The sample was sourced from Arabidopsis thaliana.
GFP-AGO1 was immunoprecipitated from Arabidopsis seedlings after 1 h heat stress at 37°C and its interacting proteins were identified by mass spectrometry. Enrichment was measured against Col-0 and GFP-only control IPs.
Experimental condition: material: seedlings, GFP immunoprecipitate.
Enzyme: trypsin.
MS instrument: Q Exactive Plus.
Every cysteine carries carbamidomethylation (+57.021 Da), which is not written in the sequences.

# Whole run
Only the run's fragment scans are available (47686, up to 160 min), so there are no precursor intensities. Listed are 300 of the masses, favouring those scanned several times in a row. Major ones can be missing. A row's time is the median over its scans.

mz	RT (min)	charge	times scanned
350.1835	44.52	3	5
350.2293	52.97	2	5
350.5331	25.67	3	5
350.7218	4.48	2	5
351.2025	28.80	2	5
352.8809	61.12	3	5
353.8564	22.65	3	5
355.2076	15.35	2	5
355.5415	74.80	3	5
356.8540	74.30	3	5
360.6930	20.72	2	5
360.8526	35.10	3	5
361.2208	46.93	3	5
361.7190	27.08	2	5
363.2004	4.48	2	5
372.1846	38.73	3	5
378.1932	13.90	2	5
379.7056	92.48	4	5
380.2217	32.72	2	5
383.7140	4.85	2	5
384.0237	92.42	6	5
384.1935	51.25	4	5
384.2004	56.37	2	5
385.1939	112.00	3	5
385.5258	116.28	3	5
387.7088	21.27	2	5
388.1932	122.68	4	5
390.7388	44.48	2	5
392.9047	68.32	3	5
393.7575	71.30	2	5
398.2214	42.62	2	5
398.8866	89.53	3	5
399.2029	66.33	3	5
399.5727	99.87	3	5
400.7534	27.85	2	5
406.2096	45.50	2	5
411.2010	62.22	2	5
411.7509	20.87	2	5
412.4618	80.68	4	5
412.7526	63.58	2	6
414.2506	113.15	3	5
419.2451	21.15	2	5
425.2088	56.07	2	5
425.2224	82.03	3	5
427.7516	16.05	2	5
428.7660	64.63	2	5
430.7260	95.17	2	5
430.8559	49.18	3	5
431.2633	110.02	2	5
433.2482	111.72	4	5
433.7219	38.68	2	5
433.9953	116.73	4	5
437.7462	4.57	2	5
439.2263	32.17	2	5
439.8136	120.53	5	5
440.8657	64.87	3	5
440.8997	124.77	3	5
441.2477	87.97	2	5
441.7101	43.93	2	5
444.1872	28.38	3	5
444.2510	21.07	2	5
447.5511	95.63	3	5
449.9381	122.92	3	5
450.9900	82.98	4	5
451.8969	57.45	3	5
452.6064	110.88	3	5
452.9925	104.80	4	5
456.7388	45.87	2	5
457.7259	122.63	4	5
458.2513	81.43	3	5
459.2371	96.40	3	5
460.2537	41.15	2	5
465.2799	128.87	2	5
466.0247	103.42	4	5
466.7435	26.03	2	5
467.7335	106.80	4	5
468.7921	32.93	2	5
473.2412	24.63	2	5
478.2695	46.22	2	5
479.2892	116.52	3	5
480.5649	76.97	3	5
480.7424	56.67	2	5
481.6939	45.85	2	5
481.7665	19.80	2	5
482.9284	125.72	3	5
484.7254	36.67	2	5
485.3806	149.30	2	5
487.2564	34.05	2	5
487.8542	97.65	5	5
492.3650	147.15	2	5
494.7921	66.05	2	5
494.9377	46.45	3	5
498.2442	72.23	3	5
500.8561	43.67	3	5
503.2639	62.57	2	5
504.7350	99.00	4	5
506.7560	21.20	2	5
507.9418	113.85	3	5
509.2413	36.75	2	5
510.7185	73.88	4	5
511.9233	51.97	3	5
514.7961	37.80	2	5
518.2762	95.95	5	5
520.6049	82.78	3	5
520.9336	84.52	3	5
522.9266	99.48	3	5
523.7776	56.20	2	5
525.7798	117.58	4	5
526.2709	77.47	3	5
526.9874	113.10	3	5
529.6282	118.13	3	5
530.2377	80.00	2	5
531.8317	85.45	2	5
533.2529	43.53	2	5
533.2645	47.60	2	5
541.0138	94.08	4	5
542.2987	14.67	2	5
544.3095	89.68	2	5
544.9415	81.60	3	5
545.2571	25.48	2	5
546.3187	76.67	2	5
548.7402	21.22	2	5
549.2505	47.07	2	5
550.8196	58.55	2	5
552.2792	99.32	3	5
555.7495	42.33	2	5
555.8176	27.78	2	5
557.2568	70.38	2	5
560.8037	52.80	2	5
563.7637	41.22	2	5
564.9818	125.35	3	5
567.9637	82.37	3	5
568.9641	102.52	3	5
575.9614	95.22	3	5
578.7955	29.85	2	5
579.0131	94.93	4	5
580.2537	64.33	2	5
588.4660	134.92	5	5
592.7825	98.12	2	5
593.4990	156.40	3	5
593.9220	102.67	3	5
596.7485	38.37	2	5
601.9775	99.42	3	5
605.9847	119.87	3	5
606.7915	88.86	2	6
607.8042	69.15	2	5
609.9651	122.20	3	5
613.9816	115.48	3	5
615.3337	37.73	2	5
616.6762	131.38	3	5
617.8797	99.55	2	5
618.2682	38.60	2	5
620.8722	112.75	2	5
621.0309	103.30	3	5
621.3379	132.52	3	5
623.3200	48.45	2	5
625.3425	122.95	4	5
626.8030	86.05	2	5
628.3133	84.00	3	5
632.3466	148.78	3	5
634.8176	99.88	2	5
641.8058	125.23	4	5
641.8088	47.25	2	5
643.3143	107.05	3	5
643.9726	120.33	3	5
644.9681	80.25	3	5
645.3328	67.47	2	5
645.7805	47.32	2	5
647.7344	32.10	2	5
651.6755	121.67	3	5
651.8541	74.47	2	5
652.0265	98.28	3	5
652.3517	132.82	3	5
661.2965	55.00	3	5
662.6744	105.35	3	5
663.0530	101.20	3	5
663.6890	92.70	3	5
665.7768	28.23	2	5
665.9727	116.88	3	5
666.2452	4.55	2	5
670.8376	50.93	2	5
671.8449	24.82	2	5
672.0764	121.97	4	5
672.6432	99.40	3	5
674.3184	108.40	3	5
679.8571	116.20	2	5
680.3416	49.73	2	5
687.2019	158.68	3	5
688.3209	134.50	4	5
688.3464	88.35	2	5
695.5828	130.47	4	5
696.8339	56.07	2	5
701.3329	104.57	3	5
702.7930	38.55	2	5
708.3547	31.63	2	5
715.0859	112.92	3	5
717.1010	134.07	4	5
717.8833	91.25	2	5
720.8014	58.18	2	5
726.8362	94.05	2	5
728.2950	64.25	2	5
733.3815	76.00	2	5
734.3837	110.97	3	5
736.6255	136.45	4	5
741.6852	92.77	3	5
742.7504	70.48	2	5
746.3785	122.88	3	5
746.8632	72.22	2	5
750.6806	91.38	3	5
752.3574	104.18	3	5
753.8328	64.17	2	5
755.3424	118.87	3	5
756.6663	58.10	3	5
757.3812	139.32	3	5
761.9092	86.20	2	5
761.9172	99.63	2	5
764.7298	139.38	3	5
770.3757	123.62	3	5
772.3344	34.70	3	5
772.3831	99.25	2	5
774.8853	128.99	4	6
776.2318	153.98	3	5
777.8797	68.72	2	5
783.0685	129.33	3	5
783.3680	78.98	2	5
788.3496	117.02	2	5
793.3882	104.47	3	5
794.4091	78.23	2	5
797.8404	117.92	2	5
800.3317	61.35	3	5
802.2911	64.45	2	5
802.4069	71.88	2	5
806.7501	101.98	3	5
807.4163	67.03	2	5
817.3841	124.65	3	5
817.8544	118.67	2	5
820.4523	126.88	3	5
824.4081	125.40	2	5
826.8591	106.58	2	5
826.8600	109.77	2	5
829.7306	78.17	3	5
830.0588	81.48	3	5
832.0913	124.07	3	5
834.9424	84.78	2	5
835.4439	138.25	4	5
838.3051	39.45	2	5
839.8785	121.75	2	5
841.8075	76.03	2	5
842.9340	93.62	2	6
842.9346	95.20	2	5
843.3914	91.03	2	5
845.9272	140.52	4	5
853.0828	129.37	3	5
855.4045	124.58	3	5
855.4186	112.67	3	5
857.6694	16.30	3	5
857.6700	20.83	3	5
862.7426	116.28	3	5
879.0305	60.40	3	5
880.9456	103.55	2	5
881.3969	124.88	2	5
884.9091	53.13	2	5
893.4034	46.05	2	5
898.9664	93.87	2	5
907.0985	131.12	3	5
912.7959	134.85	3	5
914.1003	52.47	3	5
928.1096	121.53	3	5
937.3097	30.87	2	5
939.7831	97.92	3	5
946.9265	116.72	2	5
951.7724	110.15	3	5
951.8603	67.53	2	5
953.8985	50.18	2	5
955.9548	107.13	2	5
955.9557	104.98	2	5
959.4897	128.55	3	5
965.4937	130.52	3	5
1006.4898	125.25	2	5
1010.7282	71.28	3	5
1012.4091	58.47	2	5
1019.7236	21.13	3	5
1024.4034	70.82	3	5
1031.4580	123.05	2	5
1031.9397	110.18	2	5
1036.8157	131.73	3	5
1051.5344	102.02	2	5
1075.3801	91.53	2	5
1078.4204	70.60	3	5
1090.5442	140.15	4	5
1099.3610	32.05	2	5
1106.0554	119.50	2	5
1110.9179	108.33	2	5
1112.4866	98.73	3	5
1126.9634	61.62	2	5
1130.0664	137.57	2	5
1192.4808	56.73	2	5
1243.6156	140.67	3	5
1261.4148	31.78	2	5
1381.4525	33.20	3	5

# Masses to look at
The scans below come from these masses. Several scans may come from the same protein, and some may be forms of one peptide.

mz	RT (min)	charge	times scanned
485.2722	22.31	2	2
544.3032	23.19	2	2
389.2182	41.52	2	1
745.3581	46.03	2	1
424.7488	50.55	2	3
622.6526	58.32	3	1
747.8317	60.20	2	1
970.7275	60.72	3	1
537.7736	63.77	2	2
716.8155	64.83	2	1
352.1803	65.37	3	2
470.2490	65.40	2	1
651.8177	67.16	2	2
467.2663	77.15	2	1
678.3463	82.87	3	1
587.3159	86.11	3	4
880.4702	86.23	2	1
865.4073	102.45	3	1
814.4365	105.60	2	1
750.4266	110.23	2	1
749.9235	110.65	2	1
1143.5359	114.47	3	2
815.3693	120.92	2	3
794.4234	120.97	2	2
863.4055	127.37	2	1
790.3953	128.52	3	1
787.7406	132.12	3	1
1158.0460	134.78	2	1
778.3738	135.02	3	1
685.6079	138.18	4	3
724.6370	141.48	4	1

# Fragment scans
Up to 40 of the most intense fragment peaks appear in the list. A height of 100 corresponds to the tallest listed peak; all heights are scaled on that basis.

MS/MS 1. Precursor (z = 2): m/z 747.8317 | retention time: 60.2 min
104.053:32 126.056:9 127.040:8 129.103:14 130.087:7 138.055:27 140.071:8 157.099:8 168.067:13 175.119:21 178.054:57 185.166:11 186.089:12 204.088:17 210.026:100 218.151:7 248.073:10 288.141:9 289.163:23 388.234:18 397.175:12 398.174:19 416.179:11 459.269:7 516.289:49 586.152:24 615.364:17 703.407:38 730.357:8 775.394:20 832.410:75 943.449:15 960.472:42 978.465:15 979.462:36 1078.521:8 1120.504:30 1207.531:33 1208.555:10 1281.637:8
Annotation: 104.053 is Imm-M; 129.103 is a2; 157.099 is b2; 175.119 is y1; 186.089 is internal QG; 248.073 is internal SC; 288.141 is b3; 289.163 is y2; 388.234 is y3; 459.269 is y4; 516.289 is y5; 615.364 is y6; 775.394 is y7; 832.410 is y8; 943.449 is y9-NH3; 960.472 is y9; 1120.504 is y10; 1207.531 is y11
Top candidate: VGMSCQGCVGAVNR
Posterior probability: 0.99

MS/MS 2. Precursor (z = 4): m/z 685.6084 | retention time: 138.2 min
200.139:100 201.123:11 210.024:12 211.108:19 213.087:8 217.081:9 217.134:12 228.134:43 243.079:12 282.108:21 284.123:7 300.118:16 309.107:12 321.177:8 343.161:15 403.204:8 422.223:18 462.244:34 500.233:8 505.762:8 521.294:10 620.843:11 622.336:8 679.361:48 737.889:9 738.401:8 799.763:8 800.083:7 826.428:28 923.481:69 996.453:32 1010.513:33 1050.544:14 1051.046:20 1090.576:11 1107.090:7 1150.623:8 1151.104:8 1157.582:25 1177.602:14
Annotation: 200.139 is a2; 201.123 is internal SI; 211.108 is b2-NH3; 213.087 is internal DP; 228.134 is b2; 282.108 is internal DPS-H2O; 300.118 is internal DPS; 321.177 is y3; 343.161 is b3; 422.223 is y4; 462.244 is y9^2; 500.233 is internal PSISD; 505.762 is y10^2; 521.294 is y5; 622.336 is y6; 679.361 is y7; 738.401 is y20^3; 799.763 is y22^3; 826.428 is y8; 923.481 is y9; 1010.513 is y10; 1050.544 is y19^2; 1051.046 is y19^2+i; 1107.090 is y20^2; 1157.582 is y11
Top candidate: NLDPSISDEKLKEIFSPFGTVTSSK
Posterior probability: 0.99

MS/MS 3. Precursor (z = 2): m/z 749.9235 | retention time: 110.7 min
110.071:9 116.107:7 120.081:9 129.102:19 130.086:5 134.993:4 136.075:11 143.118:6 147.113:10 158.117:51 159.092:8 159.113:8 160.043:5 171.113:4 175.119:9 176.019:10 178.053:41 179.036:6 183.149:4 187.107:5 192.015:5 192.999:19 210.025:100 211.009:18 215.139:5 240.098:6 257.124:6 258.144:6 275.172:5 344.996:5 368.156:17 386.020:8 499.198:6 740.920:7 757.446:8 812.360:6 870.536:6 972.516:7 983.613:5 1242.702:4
Annotation: 129.102 is y1-H2O; 130.086 is y1-NH3; 147.113 is y1; 240.098 is b2-NH3; 257.124 is b2; 258.144 is y2-NH3; 275.172 is y2; 368.156 is b3-NH3; 499.198 is b4-NH3; 740.920 is p-H2O^2; 757.446 is y6; 870.536 is y7; 983.613 is y8; 1242.702 is y10
Top candidate: QQQMLLLQQLQK
Posterior probability: 0.99

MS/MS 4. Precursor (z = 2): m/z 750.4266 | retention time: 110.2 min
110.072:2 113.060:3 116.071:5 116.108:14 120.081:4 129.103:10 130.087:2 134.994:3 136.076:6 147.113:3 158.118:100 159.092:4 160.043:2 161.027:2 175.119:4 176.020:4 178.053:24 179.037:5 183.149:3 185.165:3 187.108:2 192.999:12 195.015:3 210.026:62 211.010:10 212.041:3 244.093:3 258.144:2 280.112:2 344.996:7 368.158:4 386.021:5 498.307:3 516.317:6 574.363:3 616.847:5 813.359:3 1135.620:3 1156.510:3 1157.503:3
Annotation: 129.103 is y1-H2O; 130.087 is y1-NH3; 147.113 is y1; 258.144 is y2-NH3; 368.158 is b3-NH3; 498.307 is y4-H2O; 516.317 is y4
Top candidate: QQQMLLLQQLQK selected as M+1
Posterior probability: 0.50

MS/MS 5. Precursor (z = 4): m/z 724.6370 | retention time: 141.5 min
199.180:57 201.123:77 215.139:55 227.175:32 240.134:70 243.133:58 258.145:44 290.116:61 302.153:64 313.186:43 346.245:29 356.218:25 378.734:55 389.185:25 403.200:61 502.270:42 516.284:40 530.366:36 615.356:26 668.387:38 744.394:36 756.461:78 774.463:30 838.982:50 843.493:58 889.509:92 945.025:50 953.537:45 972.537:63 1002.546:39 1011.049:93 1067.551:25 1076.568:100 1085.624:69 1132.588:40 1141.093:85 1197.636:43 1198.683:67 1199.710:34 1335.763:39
Annotation: 199.180 is internal LL-CO; 201.123 is b2; 215.139 is internal LE-CO; 227.175 is internal LL; 240.134 is b3-H2O; 243.133 is internal LE; 258.145 is b3; 290.116 is internal TGM; 302.153 is internal GML; 346.245 is y3; 356.218 is internal LLE; 378.734 is y7^2; 389.185 is b4; 403.200 is internal TGML; 502.270 is b5; 530.366 is y5; 615.356 is b6; 668.387 is y12^2; 744.394 is b7; 756.461 is y7; 774.463 is y14^2; 838.982 is y15^2; 843.493 is y8; 889.509 is y16^2; 945.025 is y17-NH3^2; 953.537 is y17^2; 972.537 is y9; 1011.049 is y18^2; 1076.568 is y19^2; 1085.624 is y10; 1132.588 is y20-NH3^2; 1141.093 is y20^2; 1197.636 is y21^2; 1335.763 is y12
Top candidate: VTGMLLEMDQTEVLHLLESPEALKAK
Posterior probability: 0.99

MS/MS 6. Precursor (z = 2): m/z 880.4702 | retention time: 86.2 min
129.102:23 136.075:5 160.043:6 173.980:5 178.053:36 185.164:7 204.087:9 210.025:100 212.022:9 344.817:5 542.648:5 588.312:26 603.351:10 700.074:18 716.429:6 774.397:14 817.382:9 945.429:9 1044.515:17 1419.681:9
Annotation: 185.164 is a2; 588.312 is y6; 603.351 is b5; 716.429 is b6; 774.397 is y15^2; 817.382 is y9; 945.429 is y10; 1044.515 is y11; 1419.681 is y14
Top candidate: IVKDFIVQGGDPTGTGR
Posterior probability: 0.90

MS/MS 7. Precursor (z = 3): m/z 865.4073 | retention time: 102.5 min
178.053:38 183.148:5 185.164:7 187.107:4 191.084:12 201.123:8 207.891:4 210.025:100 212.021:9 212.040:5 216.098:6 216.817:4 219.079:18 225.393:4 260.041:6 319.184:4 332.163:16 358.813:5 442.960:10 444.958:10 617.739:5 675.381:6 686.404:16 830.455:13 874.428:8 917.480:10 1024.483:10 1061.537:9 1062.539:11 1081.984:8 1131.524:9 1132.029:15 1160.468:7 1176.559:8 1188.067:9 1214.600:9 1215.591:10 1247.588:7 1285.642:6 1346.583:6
Annotation: 191.084 is a2; 219.079 is b2; 332.163 is b3; 686.404 is y6; 830.455 is y8; 917.480 is y9; 1024.483 is y20^2; 1061.537 is y11; 1062.539 is y11+i; 1081.984 is y21^2; 1131.524 is y22^2; 1132.029 is y22^2+i; 1176.559 is y12; 1188.067 is y23^2; 1247.588 is y13; 1346.583 is b12
Top candidate: SMLVDSNQRDAEADGSSGSPMALVR selected as M+1
Posterior probability: 0.90

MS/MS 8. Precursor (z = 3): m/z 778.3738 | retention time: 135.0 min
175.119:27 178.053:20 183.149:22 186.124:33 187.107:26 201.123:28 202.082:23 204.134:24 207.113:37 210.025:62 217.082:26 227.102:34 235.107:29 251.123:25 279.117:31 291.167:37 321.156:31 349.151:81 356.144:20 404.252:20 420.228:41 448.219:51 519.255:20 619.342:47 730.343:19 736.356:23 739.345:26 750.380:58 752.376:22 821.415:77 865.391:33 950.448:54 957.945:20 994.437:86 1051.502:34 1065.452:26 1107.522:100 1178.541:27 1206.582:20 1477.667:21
Annotation: 186.124 is y2-H2O; 187.107 is y2-NH3; 202.082 is b3; 204.134 is y2; 291.167 is y3; 321.156 is a4; 349.151 is b4; 404.252 is y4; 448.219 is b5; 519.255 is b6; 619.342 is y6; 750.380 is y7; 821.415 is y8; 950.448 is y9; 1051.502 is y10
Top candidate: GSGFVAFATP(ox)EEATEAMSQLSGK selected as M+2
Posterior probability: 0.90

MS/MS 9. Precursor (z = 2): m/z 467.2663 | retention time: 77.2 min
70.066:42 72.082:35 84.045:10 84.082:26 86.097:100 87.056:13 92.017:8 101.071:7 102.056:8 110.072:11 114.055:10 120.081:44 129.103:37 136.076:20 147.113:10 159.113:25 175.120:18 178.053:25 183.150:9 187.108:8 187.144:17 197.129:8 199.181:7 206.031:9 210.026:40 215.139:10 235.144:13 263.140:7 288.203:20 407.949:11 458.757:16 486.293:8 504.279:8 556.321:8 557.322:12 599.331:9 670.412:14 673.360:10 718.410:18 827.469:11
Annotation: 72.082 is Imm-V; 84.045 is Imm-Q-NH3; 86.097 is Imm-L/I; 101.071 is Imm-Q; 120.081 is Imm-F; 175.120 is y1; 458.757 is p-NH3^2
Top candidate: RIDVFQR
Posterior probability: 0.35

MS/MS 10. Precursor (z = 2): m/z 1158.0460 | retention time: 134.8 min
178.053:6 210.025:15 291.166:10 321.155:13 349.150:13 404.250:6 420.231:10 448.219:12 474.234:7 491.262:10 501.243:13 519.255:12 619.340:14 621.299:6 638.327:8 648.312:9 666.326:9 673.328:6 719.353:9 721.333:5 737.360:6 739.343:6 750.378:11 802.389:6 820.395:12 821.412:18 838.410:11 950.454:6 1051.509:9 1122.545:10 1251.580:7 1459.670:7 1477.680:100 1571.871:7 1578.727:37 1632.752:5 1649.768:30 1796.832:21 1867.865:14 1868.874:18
Annotation: 291.166 is y3; 321.155 is a4; 349.150 is b4; 404.250 is y4; 448.219 is b5; 491.262 is a6; 501.243 is b6-H2O; 519.255 is b6; 619.340 is y6; 638.327 is a7; 648.312 is b7-H2O; 666.326 is b7; 719.353 is b8-H2O; 737.360 is b8; 739.343 is y14^2; 750.378 is y7; 820.395 is b9-H2O; 821.412 is y8; 838.410 is b9; 950.454 is y9; 1051.509 is y10; 1122.545 is y11; 1251.580 is y12; 1459.670 is y14-H2O; 1477.680 is y14; 1578.727 is y15; 1632.752 is y16-NH3; 1649.768 is y16; 1796.832 is y17; 1867.865 is y18; 1868.874 is y18+i
Top candidate: GSGFVAFATPEEATEAMSQLSGK
Posterior probability: 0.99

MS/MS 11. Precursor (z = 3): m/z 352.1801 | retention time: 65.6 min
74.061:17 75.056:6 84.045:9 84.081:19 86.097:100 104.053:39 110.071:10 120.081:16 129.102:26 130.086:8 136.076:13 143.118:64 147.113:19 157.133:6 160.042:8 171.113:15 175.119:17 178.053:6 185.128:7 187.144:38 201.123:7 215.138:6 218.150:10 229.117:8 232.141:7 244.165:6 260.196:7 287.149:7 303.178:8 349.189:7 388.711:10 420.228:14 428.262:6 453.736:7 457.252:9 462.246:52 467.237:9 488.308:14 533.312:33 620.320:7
Annotation: 84.045 is Imm-Q-NH3; 104.053 is Imm-M; 120.081 is Imm-F; 136.076 is Imm-Y; 175.119 is y1; 232.141 is y2; 388.711 is y6^2; 453.736 is y7-NH3^2; 457.252 is y4; 462.246 is y7^2; 467.237 is internal FRY; 620.320 is y5
Top candidate: MFRYPQGR
Posterior probability: 0.99

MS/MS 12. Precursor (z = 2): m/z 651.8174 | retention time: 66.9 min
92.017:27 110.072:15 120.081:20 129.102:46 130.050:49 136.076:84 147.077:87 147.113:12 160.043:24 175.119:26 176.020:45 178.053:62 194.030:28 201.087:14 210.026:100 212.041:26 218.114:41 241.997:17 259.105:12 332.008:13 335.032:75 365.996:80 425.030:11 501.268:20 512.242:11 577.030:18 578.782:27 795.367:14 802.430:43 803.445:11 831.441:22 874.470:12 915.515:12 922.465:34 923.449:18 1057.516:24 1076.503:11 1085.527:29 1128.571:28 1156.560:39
Annotation: 130.050 is y1-NH3; 136.076 is Imm-Y; 147.077 is y1; 201.087 is y2-NH3; 218.114 is y2; 578.782 is b11^2; 922.465 is b9; 1085.527 is b10; 1128.571 is a11; 1156.560 is b11
Top candidate: RPPLGPGSCYAQ
Posterior probability: 0.90

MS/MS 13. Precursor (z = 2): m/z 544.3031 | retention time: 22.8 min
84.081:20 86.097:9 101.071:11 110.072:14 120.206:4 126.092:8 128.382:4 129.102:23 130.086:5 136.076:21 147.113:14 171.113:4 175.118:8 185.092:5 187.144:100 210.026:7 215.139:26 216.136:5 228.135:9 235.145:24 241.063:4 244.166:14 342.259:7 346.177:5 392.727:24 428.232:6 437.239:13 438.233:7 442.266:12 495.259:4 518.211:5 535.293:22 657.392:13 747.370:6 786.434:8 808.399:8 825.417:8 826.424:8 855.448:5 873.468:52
Annotation: 84.081 is Imm-K-NH3; 86.097 is Imm-L/I; 129.102 is y1-H2O; 130.086 is y1-NH3; 147.113 is y1; 187.144 is a2; 215.139 is b2; 216.136 is internal SK; 244.166 is y2; 428.232 is y8-H2O^2; 437.239 is y8^2; 442.266 is y4; 535.293 is p-H2O^2; 657.392 is y6; 786.434 is y7; 826.424 is b8-H2O; 855.448 is y8-H2O; 873.468 is y8
Top candidate: TLSESKPTPK
Posterior probability: 0.99

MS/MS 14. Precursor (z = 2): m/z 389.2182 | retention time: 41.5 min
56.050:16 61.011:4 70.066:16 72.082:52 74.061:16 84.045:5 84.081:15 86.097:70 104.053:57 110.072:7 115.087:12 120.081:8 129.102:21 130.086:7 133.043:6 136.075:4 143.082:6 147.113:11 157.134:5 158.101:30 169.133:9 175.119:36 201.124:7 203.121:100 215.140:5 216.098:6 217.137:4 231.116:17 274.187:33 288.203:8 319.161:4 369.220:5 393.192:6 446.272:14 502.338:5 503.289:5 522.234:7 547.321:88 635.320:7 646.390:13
Annotation: 72.082 is Imm-V; 74.061 is Imm-T; 86.097 is Imm-L/I; 104.053 is Imm-M; 175.119 is y1; 201.124 is internal VT; 203.121 is a2; 215.140 is internal TL; 231.116 is b2; 288.203 is y2; 446.272 is y4; 547.321 is y5; 646.390 is y6
Top candidate: MVTGTLR
Posterior probability: 0.98

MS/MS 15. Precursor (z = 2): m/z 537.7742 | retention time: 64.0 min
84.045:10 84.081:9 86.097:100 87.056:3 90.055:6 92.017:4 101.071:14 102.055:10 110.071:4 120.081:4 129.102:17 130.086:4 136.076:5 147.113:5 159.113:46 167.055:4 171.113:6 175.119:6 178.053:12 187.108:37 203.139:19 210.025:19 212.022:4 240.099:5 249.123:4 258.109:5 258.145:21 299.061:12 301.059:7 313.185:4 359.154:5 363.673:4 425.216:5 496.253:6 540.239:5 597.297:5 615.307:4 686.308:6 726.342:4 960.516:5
Annotation: 84.045 is Imm-E-H2O; 86.097 is Imm-L/I; 90.055 is y1; 101.071 is Imm-Q; 102.055 is Imm-E; 159.113 is a2; 171.113 is internal VA; 187.108 is b2; 203.139 is y2; 240.099 is internal EQ-H2O; 258.109 is internal EQ; 258.145 is b3; 313.185 is y3-H2O; 359.154 is internal TEQ; 425.216 is b6-H2O; 496.253 is b7-H2O; 597.297 is b8-H2O; 615.307 is b8; 726.342 is b9-H2O
Top candidate: SVAAGGATEQLA
Posterior probability: 0.85

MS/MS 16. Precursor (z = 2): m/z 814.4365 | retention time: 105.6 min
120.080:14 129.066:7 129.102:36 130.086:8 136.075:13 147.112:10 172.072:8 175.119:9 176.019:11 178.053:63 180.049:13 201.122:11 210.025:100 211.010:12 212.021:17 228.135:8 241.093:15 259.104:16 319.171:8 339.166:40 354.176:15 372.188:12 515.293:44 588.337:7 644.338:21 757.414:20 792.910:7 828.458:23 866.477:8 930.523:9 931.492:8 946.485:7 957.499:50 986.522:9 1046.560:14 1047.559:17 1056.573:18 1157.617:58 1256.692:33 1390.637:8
Annotation: 172.072 is b2; 201.122 is internal SI; 241.093 is b3-H2O; 259.104 is b3; 319.171 is y3; 354.176 is b4-H2O; 372.188 is b4; 515.293 is y5; 644.338 is y6; 757.414 is y7; 828.458 is y8; 957.499 is y9; 1056.573 is y10; 1157.617 is y11; 1256.692 is y12
Top candidate: GNSIVTVEALEPVGRS
Posterior probability: 0.99

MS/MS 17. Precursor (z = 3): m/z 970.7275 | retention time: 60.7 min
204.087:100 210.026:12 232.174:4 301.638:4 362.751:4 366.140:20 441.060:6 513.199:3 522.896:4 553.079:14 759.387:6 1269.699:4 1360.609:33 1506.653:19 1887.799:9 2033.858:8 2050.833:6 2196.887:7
Annotation: -
Top candidate: not identified

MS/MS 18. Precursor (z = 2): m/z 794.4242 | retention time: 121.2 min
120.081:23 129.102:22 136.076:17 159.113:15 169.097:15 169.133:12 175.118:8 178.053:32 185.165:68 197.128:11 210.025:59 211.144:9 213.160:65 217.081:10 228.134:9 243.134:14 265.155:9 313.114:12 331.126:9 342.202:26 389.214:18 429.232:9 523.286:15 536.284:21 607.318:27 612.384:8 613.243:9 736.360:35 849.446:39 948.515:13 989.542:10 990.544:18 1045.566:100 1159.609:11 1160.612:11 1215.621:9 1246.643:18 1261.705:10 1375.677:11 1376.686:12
Annotation: 120.081 is Imm-F; 129.102 is y1-H2O; 169.133 is internal PV-CO; 185.165 is a2; 197.128 is internal PV; 213.160 is b2; 217.081 is internal ES; 243.134 is internal LE; 313.114 is internal ESN-H2O; 331.126 is internal ESN; 342.202 is b3; 389.214 is y4; 429.232 is b4; 523.286 is y10^2; 536.284 is y5; 607.318 is y6; 736.360 is y7; 849.446 is y8; 948.515 is y9; 1045.566 is y10; 1159.609 is y11; 1160.612 is y11+i; 1246.643 is y12; 1375.677 is y13; 1376.686 is y13+i
Top candidate: VLESNPVLEAFGNAK
Posterior probability: 0.99

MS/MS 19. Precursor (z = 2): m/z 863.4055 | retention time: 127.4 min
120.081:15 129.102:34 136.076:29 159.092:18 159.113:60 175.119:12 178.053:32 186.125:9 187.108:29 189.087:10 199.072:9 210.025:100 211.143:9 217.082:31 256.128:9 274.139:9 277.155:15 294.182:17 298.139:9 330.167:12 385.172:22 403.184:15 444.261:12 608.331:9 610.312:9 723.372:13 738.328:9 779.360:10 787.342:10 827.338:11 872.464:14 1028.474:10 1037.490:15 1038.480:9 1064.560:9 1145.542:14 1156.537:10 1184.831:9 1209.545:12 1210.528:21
Annotation: -
Top candidate: no confident match

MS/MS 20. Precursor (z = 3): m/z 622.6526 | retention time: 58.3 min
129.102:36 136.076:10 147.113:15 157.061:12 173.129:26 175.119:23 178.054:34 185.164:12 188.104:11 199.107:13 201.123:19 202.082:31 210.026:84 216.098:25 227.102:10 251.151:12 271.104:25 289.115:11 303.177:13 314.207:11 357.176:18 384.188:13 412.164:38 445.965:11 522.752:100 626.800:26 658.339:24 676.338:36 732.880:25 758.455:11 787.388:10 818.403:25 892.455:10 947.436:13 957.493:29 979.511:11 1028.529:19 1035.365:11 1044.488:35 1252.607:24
Annotation: 129.102 is y1-H2O; 147.113 is y1; 202.082 is b2; 271.104 is b3-H2O; 289.115 is b3; 314.207 is internal SIL; 384.188 is b4-H2O; 626.800 is y13^2; 676.338 is y14^2; 732.880 is y15^2; 979.511 is y10; 1252.607 is y13
Top candidate: SNSILVSGESGAGKTETTK
Posterior probability: 0.90
Likely also present: NTAGIEPEDVAK [z=2] - 216.098 is b2; 658.339 is y6; 787.388 is y7; 957.493 is y9; 1028.529 is y10

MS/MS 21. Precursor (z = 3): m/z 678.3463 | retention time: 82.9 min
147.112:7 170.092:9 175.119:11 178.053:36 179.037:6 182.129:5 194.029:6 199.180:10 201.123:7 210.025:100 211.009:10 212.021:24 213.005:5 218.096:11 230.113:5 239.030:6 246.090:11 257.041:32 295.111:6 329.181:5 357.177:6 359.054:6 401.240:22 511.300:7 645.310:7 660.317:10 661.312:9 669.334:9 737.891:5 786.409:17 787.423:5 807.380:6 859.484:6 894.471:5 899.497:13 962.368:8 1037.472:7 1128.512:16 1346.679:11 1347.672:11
Annotation: 147.112 is y1; 218.096 is a2; 246.090 is b2; 661.312 is y6-NH3; 669.334 is b6-H2O; 737.891 is y13^2; 787.423 is y14^2; 807.380 is y7; 894.471 is y16^2; 1037.472 is y9; 1346.679 is y12; 1347.672 is y12+i
Top candidate: NMVDVKPVITEESNDKSK
Posterior probability: 0.90

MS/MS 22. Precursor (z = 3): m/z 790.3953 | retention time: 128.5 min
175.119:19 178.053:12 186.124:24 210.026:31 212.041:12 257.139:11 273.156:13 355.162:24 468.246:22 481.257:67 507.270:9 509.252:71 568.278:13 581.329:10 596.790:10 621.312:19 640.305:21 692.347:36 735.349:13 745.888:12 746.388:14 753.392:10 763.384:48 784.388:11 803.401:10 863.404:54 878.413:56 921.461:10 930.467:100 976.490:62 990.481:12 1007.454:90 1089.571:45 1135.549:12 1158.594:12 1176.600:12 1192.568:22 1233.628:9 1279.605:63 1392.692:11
Annotation: -
Top candidate: none found

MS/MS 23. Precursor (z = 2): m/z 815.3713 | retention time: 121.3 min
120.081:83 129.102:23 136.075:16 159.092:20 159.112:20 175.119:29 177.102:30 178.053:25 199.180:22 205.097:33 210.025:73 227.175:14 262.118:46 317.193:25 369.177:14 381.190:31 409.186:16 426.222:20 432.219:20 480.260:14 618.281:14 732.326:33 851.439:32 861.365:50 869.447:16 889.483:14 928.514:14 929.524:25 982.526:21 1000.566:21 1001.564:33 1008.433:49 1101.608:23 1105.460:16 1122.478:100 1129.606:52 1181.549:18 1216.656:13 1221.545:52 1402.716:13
Annotation: 120.081 is Imm-F; 175.119 is y1; 177.102 is a2; 205.097 is b2; 262.118 is b3; 317.193 is y3; 381.190 is a4; 409.186 is b4; 432.219 is y4; 618.281 is y6; 732.326 is y7; 861.365 is y8; 1008.433 is y9; 1105.460 is y10-NH3; 1122.478 is y10; 1221.545 is y11
Top candidate: GFGFVNFENADDAAR
Posterior probability: 0.99

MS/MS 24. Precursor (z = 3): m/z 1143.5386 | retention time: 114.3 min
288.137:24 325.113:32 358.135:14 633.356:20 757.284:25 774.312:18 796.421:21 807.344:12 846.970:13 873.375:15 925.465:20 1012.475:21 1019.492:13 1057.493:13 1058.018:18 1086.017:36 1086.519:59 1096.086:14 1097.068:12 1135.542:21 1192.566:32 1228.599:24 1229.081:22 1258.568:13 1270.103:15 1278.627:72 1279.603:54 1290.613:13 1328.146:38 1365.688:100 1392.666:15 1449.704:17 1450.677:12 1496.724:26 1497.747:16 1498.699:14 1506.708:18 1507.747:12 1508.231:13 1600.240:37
Annotation: 288.137 is b3; 358.135 is internal ENN; 633.356 is y6; 757.284 is b7-NH3; 774.312 is b7; 796.421 is y7; 873.375 is b8; 925.465 is y8; 1057.493 is y20^2; 1086.017 is y21^2; 1086.519 is y21^2+i; 1135.542 is y22^2; 1192.566 is y23^2; 1258.568 is b12; 1270.103 is y25-NH3^2; 1278.627 is y25^2; 1328.146 is y26^2; 1365.688 is y12; 1392.666 is y27^2; 1449.704 is y28^2; 1496.724 is y13; 1506.708 is y29^2
Top candidate: MVGENNEVTANVGGGSSSNKMPTLEEYGTNLTK
Posterior probability: 0.90

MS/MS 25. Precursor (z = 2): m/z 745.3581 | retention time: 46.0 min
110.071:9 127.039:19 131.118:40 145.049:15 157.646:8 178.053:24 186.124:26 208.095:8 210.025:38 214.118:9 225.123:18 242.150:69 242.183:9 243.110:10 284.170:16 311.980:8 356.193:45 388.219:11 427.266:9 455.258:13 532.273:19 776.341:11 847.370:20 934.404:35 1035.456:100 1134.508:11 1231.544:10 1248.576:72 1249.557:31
Annotation: 186.124 is internal NV-CO; 214.118 is internal NV; 225.123 is b2-NH3; 242.150 is b2; 243.110 is internal QN; 356.193 is b3; 388.219 is y4; 427.266 is a4; 455.258 is b4; 532.273 is y6; 776.341 is y8; 847.370 is y9; 934.404 is y10; 1035.456 is y11; 1134.508 is y12; 1231.544 is y13-NH3; 1248.576 is y13
Top candidate: LQNVTSAEDGSGPSK
Posterior probability: 0.99

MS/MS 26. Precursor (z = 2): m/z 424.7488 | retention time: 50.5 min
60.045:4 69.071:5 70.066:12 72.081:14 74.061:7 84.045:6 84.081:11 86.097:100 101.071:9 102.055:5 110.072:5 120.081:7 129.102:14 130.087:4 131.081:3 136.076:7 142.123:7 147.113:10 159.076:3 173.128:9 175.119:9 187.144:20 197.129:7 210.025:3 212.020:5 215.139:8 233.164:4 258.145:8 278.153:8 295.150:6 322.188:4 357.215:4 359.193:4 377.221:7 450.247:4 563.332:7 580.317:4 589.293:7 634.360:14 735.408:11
Annotation: 60.045 is Imm-S; 72.081 is Imm-V; 74.061 is Imm-T; 84.081 is Imm-K-NH3; 86.097 is Imm-L/I; 129.102 is y1-H2O; 130.087 is y1-NH3; 131.081 is internal SA-CO; 147.113 is y1; 159.076 is internal SA; 187.144 is a2; 197.129 is b2-H2O; 215.139 is b2; 258.145 is internal SAV; 278.153 is y2; 357.215 is internal SAVV; 359.193 is internal TSAV; 377.221 is y3; 634.360 is y6; 735.408 is y7
Top candidate: ITSAVVMK
Posterior probability: 0.99

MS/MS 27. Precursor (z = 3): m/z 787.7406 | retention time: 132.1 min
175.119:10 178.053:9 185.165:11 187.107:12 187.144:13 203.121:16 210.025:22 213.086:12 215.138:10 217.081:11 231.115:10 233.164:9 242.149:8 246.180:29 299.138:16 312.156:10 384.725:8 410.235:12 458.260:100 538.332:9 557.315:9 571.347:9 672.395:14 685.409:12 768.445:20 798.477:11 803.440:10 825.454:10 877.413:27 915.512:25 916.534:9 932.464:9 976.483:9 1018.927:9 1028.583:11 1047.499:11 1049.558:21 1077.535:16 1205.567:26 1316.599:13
Annotation: -
Top candidate: no confident match

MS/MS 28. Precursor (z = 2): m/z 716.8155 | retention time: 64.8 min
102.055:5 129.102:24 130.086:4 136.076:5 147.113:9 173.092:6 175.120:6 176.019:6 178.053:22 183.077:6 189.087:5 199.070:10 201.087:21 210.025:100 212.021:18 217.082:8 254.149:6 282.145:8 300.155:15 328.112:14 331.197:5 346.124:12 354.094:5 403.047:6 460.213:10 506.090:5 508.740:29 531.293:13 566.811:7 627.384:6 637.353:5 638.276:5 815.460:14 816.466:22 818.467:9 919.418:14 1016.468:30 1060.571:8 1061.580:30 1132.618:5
Annotation: 102.055 is Imm-E; 129.102 is y1-H2O; 130.086 is y1-NH3; 147.113 is y1; 189.087 is a2; 199.070 is b2-H2O; 217.082 is b2; 328.112 is b3-H2O; 346.124 is b3; 460.213 is y9^2; 508.740 is y10^2; 919.418 is y9; 1016.468 is y10
Top candidate: DTEAPPGGVDDMTK
Posterior probability: 0.90

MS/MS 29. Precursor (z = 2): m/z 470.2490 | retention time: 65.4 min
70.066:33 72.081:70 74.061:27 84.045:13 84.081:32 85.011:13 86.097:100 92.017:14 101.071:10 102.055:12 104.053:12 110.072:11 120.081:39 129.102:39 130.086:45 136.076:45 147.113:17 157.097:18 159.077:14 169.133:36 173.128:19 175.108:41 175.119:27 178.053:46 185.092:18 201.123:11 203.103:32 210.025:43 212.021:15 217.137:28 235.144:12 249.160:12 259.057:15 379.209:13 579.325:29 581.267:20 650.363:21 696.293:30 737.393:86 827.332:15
Annotation: 74.061 is a1; 86.097 is Imm-L/I; 120.081 is Imm-F; 175.108 is a2; 175.119 is y1; 185.092 is b2-H2O; 203.103 is b2; 379.209 is y3; 579.325 is y5; 650.363 is y6; 737.393 is y7
Top candidate: TTSASLFGR
Posterior probability: 0.99

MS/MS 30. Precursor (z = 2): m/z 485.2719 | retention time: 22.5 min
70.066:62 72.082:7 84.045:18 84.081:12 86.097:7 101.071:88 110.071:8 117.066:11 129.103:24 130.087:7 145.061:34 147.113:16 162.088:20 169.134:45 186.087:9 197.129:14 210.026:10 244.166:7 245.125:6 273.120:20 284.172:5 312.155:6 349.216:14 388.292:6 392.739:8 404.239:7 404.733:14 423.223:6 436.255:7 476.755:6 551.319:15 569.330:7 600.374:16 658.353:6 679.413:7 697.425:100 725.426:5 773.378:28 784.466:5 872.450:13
Annotation: 70.066 is Imm-P; 84.045 is Imm-Q-NH3; 84.081 is Imm-K-NH3; 86.097 is Imm-L/I; 101.071 is Imm-Q; 117.066 is a2; 129.103 is y1-H2O; 130.087 is y1-NH3; 145.061 is b2; 147.113 is y1; 186.087 is internal GQ; 245.125 is a3; 273.120 is b3; 349.216 is y6^2; 388.292 is y3; 404.239 is y7-H2O^2; 404.733 is y7-NH3^2; 423.223 is internal PPDL; 476.755 is p-NH3^2; 551.319 is internal PPDLK; 600.374 is y5; 679.413 is y6-H2O; 697.425 is y6
Top candidate: SGQPPDLKK
Posterior probability: 0.99

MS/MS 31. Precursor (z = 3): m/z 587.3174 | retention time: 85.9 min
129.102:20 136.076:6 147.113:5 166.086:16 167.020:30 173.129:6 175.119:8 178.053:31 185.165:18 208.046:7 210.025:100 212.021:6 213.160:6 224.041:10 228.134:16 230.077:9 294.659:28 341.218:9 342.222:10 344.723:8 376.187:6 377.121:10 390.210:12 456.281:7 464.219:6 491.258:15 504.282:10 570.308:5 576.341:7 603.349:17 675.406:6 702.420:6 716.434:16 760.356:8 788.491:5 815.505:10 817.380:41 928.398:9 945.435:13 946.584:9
The same neutral mass as scan 6, in a different charge state and at about the same time. Recurring here: scan 6's b5, b6, y9 and y10.
Annotation: 175.119 is y1; 185.165 is a2; 213.160 is b2; 230.077 is internal GGD; 294.659 is y6^2; 341.218 is internal IVQ; 376.187 is internal DFI; 390.210 is y4; 456.281 is b4; 464.219 is y10-H2O^2; 491.258 is y5; 504.282 is internal KDFI; 603.349 is b5; 716.434 is b6; 760.356 is y8; 815.505 is b7; 817.380 is y9; 945.435 is y10
Top candidate: IVKDFIVQGGDPTGTGR
Posterior probability: 0.99

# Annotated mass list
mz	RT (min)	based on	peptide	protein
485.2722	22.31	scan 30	SGQPPDLKK	At2g23930
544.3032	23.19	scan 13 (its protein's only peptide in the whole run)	TLSESKPTPK	ISS1 (rests on one peptide)
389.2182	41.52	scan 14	MVTGTLR	At2g23930
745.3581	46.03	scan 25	LQNVTSAEDGSGPSK	hypothetical protein (A0A178UH81)
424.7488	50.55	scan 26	ITSAVVMK	PAB2 (or a close relative)
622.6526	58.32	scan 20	SNSILVSGESGAGKTETTK	XI-K (or a close relative)
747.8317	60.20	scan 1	VGMSCQGCVGAVNR	CCH
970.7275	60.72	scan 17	no label	-
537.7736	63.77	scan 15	SVAAGGATEQLA	PAB2
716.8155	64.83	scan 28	DTEAPPGGVDDMTK	XI-K
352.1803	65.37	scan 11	MFRYPQGR	PAB2
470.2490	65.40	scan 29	TTSASLFGR	XI-K
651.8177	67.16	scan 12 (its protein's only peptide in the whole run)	RPPLGPGSCYAQ	HEXO1 (rests on one peptide)
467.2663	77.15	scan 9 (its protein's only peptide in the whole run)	RIDVFQR (only a guess)	Regulator of chromosome condensation (RCC1) family protein (F4HQZ1), if the peptide is right (rests on one peptide)
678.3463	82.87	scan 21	NMVDVKPVITEESNDKSK	TPL (or a close relative)
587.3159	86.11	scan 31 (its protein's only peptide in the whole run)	IVKDFIVQGGDPTGTGR	CYP18-2 (rests on one peptide)
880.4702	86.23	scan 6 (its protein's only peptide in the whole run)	IVKDFIVQGGDPTGTGR	CYP18-2 (rests on one peptide)
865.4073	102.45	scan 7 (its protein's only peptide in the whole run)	SMLVDSNQRDAEADGSSGSPMALVR selected as M+1	MTA (rests on one peptide)
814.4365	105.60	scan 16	GNSIVTVEALEPVGRS	At2g23930
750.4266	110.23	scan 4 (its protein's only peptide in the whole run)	QQQMLLLQQLQK selected as M+1 (uncertain)	Glutamine-rich protein (Q9LF51), if the peptide is right (rests on one peptide)
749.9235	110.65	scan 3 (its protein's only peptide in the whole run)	QQQMLLLQQLQK	Glutamine-rich protein (Q9LF51) (rests on one peptide)
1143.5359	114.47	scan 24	MVGENNEVTANVGGGSSSNKMPTLEEYGTNLTK	CLPC1
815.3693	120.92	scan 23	GFGFVNFENADDAAR	PAB2
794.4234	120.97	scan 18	VLESNPVLEAFGNAK	XI-K (or a close relative)
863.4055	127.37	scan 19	no label	-
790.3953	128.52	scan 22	no label	-
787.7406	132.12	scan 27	no label	-
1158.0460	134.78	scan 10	GSGFVAFATPEEATEAMSQLSGK	PAB2
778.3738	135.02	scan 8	GSGFVAFATP(ox)EEATEAMSQLSGK selected as M+2	PAB2
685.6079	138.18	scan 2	NLDPSISDEKLKEIFSPFGTVTSSK	PAB2
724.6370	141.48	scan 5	VTGMLLEMDQTEVLHLLESPEALKAK	PAB2 (or a close relative)

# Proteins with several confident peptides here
- Scans 2, 5, 8, 10, 11, 15, 23 and 26: 7 peptides of Polyadenylate-binding protein 2 (PAB2, P42731). These scans cover residues 241-248, 256-270, 324-348, 359-381, 514-521, 578-603 and 613-624 of its 629 residues. 2 of the peptides could also come from a close relative.
- Scans 14, 16 and 30: 3 peptides of Probable small nuclear ribonucleoprotein G (At2g23930, O82221). These scans cover residues 4-12, 27-33 and 64-79 of its 80 residues.
- Scans 18, 20, 28 and 29: 4 peptides of Myosin-17 (XI-K, F4K5J1). These scans cover residues 56-69, 149-167, 191-205 and 1211-1219 of its 1531 residues. 2 of the peptides could also come from a close relative.